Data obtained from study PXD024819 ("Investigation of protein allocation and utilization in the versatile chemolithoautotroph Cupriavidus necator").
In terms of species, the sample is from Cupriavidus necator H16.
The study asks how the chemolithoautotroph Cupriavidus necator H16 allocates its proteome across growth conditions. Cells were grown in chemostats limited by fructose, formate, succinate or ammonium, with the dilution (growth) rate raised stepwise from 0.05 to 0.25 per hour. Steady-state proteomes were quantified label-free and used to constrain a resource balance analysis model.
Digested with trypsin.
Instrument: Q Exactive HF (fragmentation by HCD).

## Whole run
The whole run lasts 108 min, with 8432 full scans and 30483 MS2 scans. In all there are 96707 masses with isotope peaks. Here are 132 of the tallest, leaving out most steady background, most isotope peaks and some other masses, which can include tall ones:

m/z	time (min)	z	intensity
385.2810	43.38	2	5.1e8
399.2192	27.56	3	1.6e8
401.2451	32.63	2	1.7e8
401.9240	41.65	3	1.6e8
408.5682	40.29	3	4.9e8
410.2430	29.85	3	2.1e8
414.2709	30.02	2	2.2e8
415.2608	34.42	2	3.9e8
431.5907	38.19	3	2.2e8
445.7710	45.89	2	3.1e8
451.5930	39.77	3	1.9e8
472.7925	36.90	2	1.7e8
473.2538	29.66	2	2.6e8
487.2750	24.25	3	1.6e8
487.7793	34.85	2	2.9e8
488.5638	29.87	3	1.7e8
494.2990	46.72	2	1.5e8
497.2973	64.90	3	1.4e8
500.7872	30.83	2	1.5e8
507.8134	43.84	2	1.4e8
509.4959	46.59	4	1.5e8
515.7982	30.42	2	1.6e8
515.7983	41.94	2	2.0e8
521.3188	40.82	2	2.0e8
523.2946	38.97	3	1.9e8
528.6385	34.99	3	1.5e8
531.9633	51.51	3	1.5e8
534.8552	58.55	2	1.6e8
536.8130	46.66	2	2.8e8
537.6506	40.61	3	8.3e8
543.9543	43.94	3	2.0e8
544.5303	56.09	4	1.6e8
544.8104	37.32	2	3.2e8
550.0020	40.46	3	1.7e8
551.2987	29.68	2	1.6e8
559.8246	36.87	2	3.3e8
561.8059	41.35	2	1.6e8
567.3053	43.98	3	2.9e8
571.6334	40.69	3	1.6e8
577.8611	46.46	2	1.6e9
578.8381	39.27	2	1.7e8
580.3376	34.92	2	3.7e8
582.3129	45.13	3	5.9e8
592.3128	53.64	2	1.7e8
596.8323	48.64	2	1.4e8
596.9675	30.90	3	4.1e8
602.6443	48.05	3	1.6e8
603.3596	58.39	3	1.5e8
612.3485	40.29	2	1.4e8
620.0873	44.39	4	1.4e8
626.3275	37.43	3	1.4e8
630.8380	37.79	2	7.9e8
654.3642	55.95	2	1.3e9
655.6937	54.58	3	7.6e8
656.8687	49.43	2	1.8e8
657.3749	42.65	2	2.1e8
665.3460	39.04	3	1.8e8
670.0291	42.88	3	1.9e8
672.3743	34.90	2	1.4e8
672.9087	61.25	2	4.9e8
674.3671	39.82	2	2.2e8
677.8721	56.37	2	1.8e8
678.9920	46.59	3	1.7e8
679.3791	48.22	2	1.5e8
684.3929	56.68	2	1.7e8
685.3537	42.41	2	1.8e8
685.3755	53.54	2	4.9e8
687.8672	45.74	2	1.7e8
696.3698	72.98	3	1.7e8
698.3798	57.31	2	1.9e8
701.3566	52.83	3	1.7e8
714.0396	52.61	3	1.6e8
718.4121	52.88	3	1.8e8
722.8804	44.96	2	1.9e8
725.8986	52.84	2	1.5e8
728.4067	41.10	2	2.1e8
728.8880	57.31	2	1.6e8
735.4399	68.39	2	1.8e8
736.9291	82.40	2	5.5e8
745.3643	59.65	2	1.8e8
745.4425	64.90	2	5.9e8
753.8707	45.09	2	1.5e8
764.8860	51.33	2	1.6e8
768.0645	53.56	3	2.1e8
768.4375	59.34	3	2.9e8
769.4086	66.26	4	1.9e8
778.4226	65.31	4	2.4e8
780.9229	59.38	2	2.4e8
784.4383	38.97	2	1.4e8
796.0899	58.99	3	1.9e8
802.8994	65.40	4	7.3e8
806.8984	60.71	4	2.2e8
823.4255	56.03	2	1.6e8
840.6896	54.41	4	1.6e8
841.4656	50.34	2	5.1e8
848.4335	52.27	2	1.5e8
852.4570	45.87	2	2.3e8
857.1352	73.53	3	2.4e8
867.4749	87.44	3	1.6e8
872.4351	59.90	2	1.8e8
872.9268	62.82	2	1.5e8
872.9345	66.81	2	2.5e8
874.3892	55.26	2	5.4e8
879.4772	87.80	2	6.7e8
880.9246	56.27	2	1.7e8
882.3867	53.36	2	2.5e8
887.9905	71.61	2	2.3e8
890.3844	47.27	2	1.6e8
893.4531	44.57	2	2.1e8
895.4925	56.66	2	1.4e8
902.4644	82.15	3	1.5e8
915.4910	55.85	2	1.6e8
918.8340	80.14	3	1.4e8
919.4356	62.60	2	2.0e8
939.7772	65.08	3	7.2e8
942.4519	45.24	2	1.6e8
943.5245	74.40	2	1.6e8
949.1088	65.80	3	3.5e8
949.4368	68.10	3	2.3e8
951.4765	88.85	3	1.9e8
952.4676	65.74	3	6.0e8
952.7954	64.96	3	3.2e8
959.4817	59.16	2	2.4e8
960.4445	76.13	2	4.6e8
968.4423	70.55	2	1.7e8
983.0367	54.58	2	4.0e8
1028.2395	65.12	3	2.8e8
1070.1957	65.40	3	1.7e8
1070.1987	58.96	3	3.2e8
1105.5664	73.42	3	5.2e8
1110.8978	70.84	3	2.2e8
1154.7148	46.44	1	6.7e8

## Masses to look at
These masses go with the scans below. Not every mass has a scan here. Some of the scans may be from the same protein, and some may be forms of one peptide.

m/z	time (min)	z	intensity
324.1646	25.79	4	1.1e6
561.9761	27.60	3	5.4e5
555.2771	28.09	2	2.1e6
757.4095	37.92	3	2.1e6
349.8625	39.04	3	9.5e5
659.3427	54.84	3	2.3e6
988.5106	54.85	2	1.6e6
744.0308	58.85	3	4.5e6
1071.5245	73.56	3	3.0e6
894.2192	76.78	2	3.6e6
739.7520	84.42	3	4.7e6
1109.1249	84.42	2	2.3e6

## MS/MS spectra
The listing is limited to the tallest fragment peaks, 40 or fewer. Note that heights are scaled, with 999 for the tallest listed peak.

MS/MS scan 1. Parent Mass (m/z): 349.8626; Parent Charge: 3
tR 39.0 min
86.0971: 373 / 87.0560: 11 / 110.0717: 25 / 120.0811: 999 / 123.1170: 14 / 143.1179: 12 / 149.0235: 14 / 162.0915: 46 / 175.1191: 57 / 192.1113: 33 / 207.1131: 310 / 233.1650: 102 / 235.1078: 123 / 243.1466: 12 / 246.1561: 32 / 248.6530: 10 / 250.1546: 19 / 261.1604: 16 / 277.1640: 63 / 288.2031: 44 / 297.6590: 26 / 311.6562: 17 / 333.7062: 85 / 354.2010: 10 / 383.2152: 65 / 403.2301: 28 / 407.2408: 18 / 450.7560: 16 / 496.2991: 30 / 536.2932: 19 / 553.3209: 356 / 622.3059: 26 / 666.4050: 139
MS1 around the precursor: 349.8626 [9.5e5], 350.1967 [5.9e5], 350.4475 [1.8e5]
Matched peaks: 175.12 y1 +R, 246.16 y2 +A, 383.22 y3 +H, 192.11 y3++, 496.30 y4 +L, 248.65 y4++, 553.32 y5 +G, 277.16 y5++, 666.41 y6 +I, 333.71 y6++, 407.24 y7++ +F, 450.76 y8++ +S, 235.11 b2 +FS, 536.29 y5-NH3, 207.11 a2, 233.17 FI-CO internal, 261.16 FI internal, 86.10 immonium L/I, 110.07 immonium H, 120.08 immonium F
Best match: FSFIGLHAR
Certainty: very high, 99%
Source protein: Anthranilate synthase component 1 (trpE, Q0K6I3)

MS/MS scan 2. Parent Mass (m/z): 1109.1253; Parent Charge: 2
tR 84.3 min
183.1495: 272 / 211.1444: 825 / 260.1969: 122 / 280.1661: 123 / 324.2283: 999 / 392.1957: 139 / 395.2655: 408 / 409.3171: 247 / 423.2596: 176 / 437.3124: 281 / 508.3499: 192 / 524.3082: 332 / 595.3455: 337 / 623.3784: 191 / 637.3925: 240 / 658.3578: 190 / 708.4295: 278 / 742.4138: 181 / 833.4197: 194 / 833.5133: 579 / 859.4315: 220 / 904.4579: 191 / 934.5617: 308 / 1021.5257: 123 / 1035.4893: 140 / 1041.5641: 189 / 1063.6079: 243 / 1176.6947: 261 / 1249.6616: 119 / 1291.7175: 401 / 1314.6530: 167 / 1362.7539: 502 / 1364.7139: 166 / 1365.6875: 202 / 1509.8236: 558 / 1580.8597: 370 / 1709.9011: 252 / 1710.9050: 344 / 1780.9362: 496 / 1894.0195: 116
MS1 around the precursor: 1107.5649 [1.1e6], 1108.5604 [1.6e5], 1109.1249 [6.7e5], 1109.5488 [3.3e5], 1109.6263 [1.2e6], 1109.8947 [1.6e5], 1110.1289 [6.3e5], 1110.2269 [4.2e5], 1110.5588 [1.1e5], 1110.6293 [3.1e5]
Matched peaks: 260.20 y2 +LK, 423.26 y3 +Y, 623.38 y5 +SL, 833.51 y7 +PL, 934.56 y8 +T, 1063.61 y9 +E, 1176.69 y10 +L, 1291.72 y11 +D, 1362.75 y12 +A, 1509.82 y13 +F, 1580.86 y14 +A, 1709.90 y15 +E, 1780.94 y16 +A, 1894.02 y17 +I, 211.14 b2 +IP, 324.23 b3 +L, 437.31 b4 +I, 508.35 b5 +A, 637.39 b6 +E, 708.43 b7 +A, 1041.56 b10 +FAD, 183.15 a2, 409.32 a4, 395.27 PLIA internal, 524.31 PLIAE internal, 595.35 PLIAEA internal, 1710.91 y15 iso1
Best match: IPLIAEAFADLETPLSLYLK
Certainty: very high, 99%
Source protein: Anthranilate synthase component 1 (trpE, Q0K6I3)

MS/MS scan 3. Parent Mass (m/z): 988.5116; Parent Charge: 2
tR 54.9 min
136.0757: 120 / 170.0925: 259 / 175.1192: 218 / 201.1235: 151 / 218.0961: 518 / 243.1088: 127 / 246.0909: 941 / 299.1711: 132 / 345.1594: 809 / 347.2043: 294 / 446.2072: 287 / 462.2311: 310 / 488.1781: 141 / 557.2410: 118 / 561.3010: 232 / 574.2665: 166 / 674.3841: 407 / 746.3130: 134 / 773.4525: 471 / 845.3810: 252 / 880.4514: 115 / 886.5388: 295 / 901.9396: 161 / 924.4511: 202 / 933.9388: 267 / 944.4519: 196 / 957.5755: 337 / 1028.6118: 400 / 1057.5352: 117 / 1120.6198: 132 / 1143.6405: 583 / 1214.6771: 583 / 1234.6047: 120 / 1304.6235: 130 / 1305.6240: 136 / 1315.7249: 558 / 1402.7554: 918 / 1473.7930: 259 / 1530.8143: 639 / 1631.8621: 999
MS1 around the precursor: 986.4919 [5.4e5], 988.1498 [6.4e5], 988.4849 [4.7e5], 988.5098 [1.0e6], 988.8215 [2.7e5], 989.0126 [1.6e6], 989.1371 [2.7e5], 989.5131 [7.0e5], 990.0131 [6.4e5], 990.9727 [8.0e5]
Matched peaks: 175.12 y1 +R, 347.20 y3 +AT, 462.23 y4 +D, 561.30 y5 +V, 674.38 y6 +L, 773.45 y7 +V, 886.54 y8 +I, 957.58 y9 +A, 1028.61 y10 +A, 1143.64 y11 +D, 1214.68 y12 +A, 1315.72 y13 +T, 1402.76 y14 +S, 1473.79 y15 +A, 1530.81 y16 +G, 1631.86 y17 +T, 246.09 b2 +NM, 345.16 b3 +V, 446.21 b4 +T, 574.27 b6 +GA, 557.24 b6-NH3, 218.10 a2, 201.12 VT internal
Best match: NMVTGASTADAAIVLVDATR
Certainty: very high, 99%
Source protein: sulfate adenylyltransferase (cysN1, Q0K7F0)

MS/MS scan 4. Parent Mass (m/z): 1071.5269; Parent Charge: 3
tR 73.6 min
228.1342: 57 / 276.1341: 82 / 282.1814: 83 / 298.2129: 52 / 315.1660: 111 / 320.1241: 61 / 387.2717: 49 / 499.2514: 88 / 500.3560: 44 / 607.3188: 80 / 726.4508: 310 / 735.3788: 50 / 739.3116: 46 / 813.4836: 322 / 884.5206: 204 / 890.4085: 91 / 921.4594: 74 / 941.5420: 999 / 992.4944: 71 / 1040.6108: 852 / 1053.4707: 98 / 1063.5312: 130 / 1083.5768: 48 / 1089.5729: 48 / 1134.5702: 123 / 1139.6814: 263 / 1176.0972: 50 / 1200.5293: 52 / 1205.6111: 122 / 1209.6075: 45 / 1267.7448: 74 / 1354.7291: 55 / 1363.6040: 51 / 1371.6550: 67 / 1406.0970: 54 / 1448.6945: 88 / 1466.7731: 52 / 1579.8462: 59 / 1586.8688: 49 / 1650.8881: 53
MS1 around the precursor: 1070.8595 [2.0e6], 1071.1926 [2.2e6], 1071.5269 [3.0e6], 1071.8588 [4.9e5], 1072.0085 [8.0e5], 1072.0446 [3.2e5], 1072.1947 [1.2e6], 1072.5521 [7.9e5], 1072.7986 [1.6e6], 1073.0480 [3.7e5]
Matched peaks: 387.27 y3 +LVR, 500.36 y4 +I, 726.45 y6 +PE, 813.48 y7 +S, 884.52 y8 +A, 941.54 y9 +G, 1040.61 y10 +V, 1139.68 y11 +V, 1267.74 y12 +Q, 1586.87 y15 +GDF, 1448.69 y25++, 315.17 b3 +SLN, 499.25 b5 +PS, 890.41 b8 +PYM, 1053.47 b9 +Y, 1200.53 b10 +F, 1363.60 b11 +Y, 228.13 LN internal, 276.13 FQ internal, 320.12 FGD internal, 739.31 PSPYMY internal
Best match: SLNPSPYMYFYNFGDFQVVGASPEILVR with an M+2 precursor
Certainty: very high, 99%
Source protein: Anthranilate synthase component 1 (trpE, Q0K6I3)

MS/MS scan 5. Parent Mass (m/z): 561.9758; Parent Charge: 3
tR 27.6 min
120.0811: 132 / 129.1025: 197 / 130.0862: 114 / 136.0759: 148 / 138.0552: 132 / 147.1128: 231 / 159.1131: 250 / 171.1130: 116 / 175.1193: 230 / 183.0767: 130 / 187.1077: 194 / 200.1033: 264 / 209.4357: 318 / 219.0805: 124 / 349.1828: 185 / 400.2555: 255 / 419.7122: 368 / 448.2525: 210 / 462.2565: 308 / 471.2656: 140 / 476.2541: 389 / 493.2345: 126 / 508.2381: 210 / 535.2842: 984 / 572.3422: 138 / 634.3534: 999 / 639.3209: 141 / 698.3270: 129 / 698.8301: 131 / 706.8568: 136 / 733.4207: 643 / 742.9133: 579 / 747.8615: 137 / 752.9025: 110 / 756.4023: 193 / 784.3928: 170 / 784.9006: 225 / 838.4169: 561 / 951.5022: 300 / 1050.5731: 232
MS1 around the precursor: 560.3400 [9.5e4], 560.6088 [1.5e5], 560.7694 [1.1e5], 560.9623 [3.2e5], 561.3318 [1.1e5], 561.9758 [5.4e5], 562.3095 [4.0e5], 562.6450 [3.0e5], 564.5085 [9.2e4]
Matched peaks: 175.12 y1 +R, 349.18 y3 +SS, 448.25 y4 +V, 535.28 y5 +S, 634.35 y6 +V, 733.42 y7 +V, 742.91 y13++, 200.10 b2 +AQ, 838.42 b7, 419.71 b7++, 951.50 b8 +I, 476.25 b8++, 1050.57 b9 +V, 183.08 b2-NH3, 159.11 VS-CO internal, 187.11 VS internal
Best match: AQQRPQEIVVSVSSR
Certainty: very high, 99%
Source protein: Biopolymer transport protein (tolR, Q0KE16)

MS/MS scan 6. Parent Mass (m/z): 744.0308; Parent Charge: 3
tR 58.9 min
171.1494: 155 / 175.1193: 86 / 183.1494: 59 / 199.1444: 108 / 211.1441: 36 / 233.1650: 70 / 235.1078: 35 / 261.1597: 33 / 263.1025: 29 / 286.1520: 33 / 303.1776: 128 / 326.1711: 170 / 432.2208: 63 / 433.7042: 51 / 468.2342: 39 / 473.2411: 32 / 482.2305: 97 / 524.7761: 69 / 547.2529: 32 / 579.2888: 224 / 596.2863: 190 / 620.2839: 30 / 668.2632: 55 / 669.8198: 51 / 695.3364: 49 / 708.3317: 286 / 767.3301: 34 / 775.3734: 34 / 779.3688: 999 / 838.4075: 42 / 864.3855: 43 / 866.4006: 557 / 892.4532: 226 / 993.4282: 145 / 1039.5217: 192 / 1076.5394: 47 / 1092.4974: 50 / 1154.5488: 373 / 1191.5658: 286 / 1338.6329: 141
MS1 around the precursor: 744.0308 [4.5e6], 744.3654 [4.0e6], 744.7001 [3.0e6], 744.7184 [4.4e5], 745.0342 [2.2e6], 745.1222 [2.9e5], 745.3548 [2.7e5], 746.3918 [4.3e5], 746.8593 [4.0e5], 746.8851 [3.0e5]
Matched peaks: 175.12 y1 +R, 303.18 y2 +Q, 432.22 y3 +E, 579.29 y4 +F, 708.33 y5 +E, 779.37 y6 +A, 892.45 y7 +I, 1039.52 y8 +F, 1154.55 y9 +D, 199.14 b2 +VV, 695.34 b6, 866.40 b8 +GN, 433.70 b8++, 482.23 b9++ +P, 1076.54 b10 +L, 1191.57 b11 +D, 596.29 b11++, 1338.63 b12 +F, 669.82 b12++, 286.15 y2-NH3, 171.15 a2, 838.41 a8, 183.15 PL-CO internal, 211.14 PL internal, 233.17 FI-CO internal, 235.11 DF-CO internal, 261.16 FI internal, 263.10 DF internal, 326.17 PLD internal, 473.24 PLDF internal
Best match: VVETHEGNPLDFIAEFEQR
Certainty: very high, 99%
Source protein: Anthranilate synthase component 1 (trpE, Q0K6I3)

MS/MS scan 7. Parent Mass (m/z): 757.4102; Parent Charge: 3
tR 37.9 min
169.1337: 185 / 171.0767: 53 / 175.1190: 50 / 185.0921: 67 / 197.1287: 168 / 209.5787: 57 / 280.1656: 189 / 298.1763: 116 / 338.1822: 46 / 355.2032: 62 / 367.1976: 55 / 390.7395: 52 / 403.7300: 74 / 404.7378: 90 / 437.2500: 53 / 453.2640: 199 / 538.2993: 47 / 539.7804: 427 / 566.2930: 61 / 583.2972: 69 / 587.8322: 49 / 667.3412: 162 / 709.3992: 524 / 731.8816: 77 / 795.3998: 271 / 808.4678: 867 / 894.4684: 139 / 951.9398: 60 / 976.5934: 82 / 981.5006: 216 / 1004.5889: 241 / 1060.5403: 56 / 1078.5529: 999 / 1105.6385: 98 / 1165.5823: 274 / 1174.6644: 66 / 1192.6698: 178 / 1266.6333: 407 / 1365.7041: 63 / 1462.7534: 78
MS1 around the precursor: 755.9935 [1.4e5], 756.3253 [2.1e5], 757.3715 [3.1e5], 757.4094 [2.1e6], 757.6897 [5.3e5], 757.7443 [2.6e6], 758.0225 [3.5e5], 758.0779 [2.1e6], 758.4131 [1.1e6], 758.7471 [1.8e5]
Matched peaks: 175.12 y1 +R, 338.18 y2 +Y, 437.25 y3 +V, 566.29 y4 +E, 667.34 y5 +T, 795.40 y6 +Q, 894.47 y7 +V, 981.50 y8 +S, 1078.55 y9 +P, 539.78 y9++, 1165.58 y10 +S, 583.30 y10++, 1266.63 y11 +T, 1365.70 y12 +V, 1462.75 y13 +P, 731.88 y13++, 709.40 b6, 355.20 b6++, 808.47 b7 +V, 404.74 b7++, 453.26 b8++ +P, 1004.59 b9 +V, 1105.64 b10 +T, 1192.67 b11 +S, 1060.54 y9-H2O, 1174.66 b11-H2O, 587.83 b11-H2O++, 976.59 a9, 169.13 PV-CO internal, 185.09 SP internal, 197.13 PV internal, 280.17 PVT-H2O internal, 298.18 PVT internal
Best match: LRQPVDVPVTSPSVQTEVYR
Certainty: very high, 99%
Source protein: Anthranilate synthase component 1 (trpE, Q0K6I3)

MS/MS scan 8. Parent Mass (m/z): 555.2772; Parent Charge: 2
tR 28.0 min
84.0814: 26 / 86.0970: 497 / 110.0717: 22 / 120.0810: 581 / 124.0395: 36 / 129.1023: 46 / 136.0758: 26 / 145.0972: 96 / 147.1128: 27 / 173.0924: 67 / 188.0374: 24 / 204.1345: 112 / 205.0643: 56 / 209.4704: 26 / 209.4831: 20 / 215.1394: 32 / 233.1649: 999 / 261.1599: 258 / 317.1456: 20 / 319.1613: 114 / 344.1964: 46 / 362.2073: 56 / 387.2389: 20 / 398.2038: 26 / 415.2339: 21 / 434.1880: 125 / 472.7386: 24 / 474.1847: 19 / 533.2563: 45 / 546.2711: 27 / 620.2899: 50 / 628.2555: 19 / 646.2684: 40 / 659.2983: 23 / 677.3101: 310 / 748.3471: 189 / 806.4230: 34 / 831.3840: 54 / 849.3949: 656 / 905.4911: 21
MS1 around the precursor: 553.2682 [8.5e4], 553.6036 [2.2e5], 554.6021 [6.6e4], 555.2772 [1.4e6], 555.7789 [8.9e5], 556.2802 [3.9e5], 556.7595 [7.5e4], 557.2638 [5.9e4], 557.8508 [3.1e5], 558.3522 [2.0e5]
Matched peaks: 147.11 y1 +K, 204.13 y2 +G, 319.16 y3 +D, 434.19 y4 +D, 533.26 y5 +V, 620.29 y6 +S, 677.31 y7 +G, 748.35 y8 +A, 849.39 y9 +T, 261.16 b2 +FI, 362.21 b3 +T, 129.10 y1-H2O, 659.30 y7-H2O, 831.38 y9-H2O, 472.74 y10-H2O++, 344.20 b3-H2O, 415.23 b4-H2O, 233.16 a2, 546.27 prec-H2O++, 145.10 TA-CO internal, 173.09 TA internal, 215.14 IT internal, 317.15 TAGS internal, 84.08 immonium K-NH3, 86.10 immonium L/I, 120.08 immonium F
Best match: FITAGSVDDGK
Certainty: very high, 99%
Source protein: sulfate adenylyltransferase (cysN1, Q0K7F0)

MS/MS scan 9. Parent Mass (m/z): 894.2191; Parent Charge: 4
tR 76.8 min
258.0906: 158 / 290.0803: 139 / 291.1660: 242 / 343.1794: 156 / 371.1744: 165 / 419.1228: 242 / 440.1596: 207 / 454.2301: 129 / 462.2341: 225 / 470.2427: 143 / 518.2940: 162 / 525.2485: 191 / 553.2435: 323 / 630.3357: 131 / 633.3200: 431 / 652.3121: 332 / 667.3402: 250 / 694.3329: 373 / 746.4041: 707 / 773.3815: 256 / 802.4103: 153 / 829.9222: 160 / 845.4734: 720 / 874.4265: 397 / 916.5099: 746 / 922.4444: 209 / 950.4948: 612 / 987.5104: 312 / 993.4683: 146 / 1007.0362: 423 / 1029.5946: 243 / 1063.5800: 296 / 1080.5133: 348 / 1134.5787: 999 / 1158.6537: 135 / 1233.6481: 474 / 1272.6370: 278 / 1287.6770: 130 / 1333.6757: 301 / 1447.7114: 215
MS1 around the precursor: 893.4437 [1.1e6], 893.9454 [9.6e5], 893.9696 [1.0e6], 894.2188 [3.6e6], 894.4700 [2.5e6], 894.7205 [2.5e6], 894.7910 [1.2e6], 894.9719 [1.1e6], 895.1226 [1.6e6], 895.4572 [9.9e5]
Matched peaks: 291.17 y3 +SGK, 518.29 y5 +NL, 633.32 y6 +D, 746.40 y7 +I, 845.47 y8 +V, 916.51 y9 +A, 1029.59 y10 +L, 1287.68 y12 +EE, 1447.71 y13 +C[Carbamidomethyl], 993.47 b9, 1333.68 b12 +LNL, 667.34 b12++, 773.38 b14++ +PD, 829.92 b15++ +I, 950.49 b17++ +QL, 1007.04 b18++ +L, 1063.58 b19++ +L, 1272.64 b22++ +C[Carbamidomethyl]EE, 1134.58 b20-H2O++, 290.08 C[Carbamidomethyl]E internal, 419.12 C[Carbamidomethyl]EE internal, 454.23 PDIQ internal
Best match: LADTHKPDDLNLPDIQLLLC[Carbamidomethyl]EELAVIDNLSGK with an M+1 precursor
Certainty: very high, 99%
Source protein: Anthranilate synthase component 1 (trpE, Q0K6I3)

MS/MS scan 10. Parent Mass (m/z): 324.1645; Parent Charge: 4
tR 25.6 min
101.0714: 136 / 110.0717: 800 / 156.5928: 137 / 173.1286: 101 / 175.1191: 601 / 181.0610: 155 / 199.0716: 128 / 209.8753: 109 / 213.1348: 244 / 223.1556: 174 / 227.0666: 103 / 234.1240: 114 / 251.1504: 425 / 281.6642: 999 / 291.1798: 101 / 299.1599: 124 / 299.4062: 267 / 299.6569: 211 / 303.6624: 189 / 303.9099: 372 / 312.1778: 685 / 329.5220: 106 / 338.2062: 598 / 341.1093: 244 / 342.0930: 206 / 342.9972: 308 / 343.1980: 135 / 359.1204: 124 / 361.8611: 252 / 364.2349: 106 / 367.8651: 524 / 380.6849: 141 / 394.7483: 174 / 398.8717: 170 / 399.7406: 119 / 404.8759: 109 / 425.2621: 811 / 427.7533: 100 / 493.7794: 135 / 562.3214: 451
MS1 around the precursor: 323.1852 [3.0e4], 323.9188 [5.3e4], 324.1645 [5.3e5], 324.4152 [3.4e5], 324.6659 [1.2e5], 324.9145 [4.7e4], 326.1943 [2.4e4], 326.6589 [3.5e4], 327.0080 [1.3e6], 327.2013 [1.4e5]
Matched peaks: nothing assigned
Best match: no reliable match

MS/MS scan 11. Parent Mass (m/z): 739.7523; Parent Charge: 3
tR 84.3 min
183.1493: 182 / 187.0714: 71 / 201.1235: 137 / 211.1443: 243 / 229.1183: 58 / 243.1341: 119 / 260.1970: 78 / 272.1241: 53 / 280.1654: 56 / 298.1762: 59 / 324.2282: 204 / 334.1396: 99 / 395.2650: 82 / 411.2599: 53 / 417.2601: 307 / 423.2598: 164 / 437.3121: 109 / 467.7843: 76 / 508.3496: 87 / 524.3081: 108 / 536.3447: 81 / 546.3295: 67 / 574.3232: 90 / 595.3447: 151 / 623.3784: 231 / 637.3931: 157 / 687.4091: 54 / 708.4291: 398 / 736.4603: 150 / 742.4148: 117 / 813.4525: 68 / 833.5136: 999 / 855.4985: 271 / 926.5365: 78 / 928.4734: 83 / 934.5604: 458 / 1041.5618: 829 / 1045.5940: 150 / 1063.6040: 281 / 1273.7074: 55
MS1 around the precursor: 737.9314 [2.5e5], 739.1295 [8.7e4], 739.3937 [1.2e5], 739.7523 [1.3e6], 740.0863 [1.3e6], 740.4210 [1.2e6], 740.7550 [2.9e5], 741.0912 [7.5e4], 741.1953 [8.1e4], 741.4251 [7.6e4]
The same neutral mass as scan 2, at another charge and at about the same time. Shared peaks include scan 2's b7, b10, y2, y3, y5, y7, y8 and y9.
Matched peaks: 260.20 y2 +LK, 423.26 y3 +Y, 536.34 y4 +L, 623.38 y5 +S, 736.46 y6 +L, 833.51 y7 +P, 417.26 y7++, 934.56 y8 +T, 467.78 y8++, 1063.60 y9 +E, 211.14 b2 +IP, 324.23 b3 +L, 437.31 b4 +I, 508.35 b5 +A, 637.39 b6 +E, 708.43 b7 +A, 855.50 b8 +F, 926.54 b9 +A, 1041.56 b10 +D, 1045.59 y9-H2O, 1273.71 y11-H2O, 183.15 a2, 187.07 AD internal, 201.12 LS internal, 229.12 DL internal, 243.13 LE internal, 272.12 AEA internal, 280.17 PLS-H2O internal, 298.18 PLS internal, 334.14 FAD internal, 395.27 PLIA internal, 411.26 PLSL internal, 524.31 PLIAE internal, 574.32 PLSLY internal, 595.34 PLIAEA internal, 687.41 PLSLYL internal
Best match: IPLIAEAFADLETPLSLYLK
Certainty: very high, 99%
Source protein: Anthranilate synthase component 1 (trpE, Q0K6I3)

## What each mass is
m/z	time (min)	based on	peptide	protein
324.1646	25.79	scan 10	no label	-
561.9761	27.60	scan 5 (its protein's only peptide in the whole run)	AQQRPQEIVVSVSSR	tolR (rests on one peptide)
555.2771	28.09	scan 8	FITAGSVDDGK	cysN1
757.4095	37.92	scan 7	LRQPVDVPVTSPSVQTEVYR	trpE
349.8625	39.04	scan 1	FSFIGLHAR	trpE
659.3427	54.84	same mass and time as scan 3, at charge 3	NMVTGASTADAAIVLVDATR	cysN1
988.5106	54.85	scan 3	NMVTGASTADAAIVLVDATR	cysN1
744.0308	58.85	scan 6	VVETHEGNPLDFIAEFEQR	trpE
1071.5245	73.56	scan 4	SLNPSPYMYFYNFGDFQVVGASPEILVR with an M+2 precursor	trpE
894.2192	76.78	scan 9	LADTHKPDDLNLPDIQLLLC[Carbamidomethyl]EELAVIDNLSGK with an M+1 precursor	trpE
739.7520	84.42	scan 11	IPLIAEAFADLETPLSLYLK	trpE
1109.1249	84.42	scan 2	IPLIAEAFADLETPLSLYLK	trpE

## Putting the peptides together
- Scans 1, 2, 4, 6, 7, 9 and 11: 6 peptides of Anthranilate synthase component 1 (trpE, Q0K6I3). These scans cover residues 17-36, 62-70, 88-106, 138-169, 198-217 and 266-293 of its 505 residues.
- Scans 3 and 8: 2 peptides of sulfate adenylyltransferase (cysN1, Q0K7F0). These scans cover residues 13-23 and 105-124 of its 434 residues.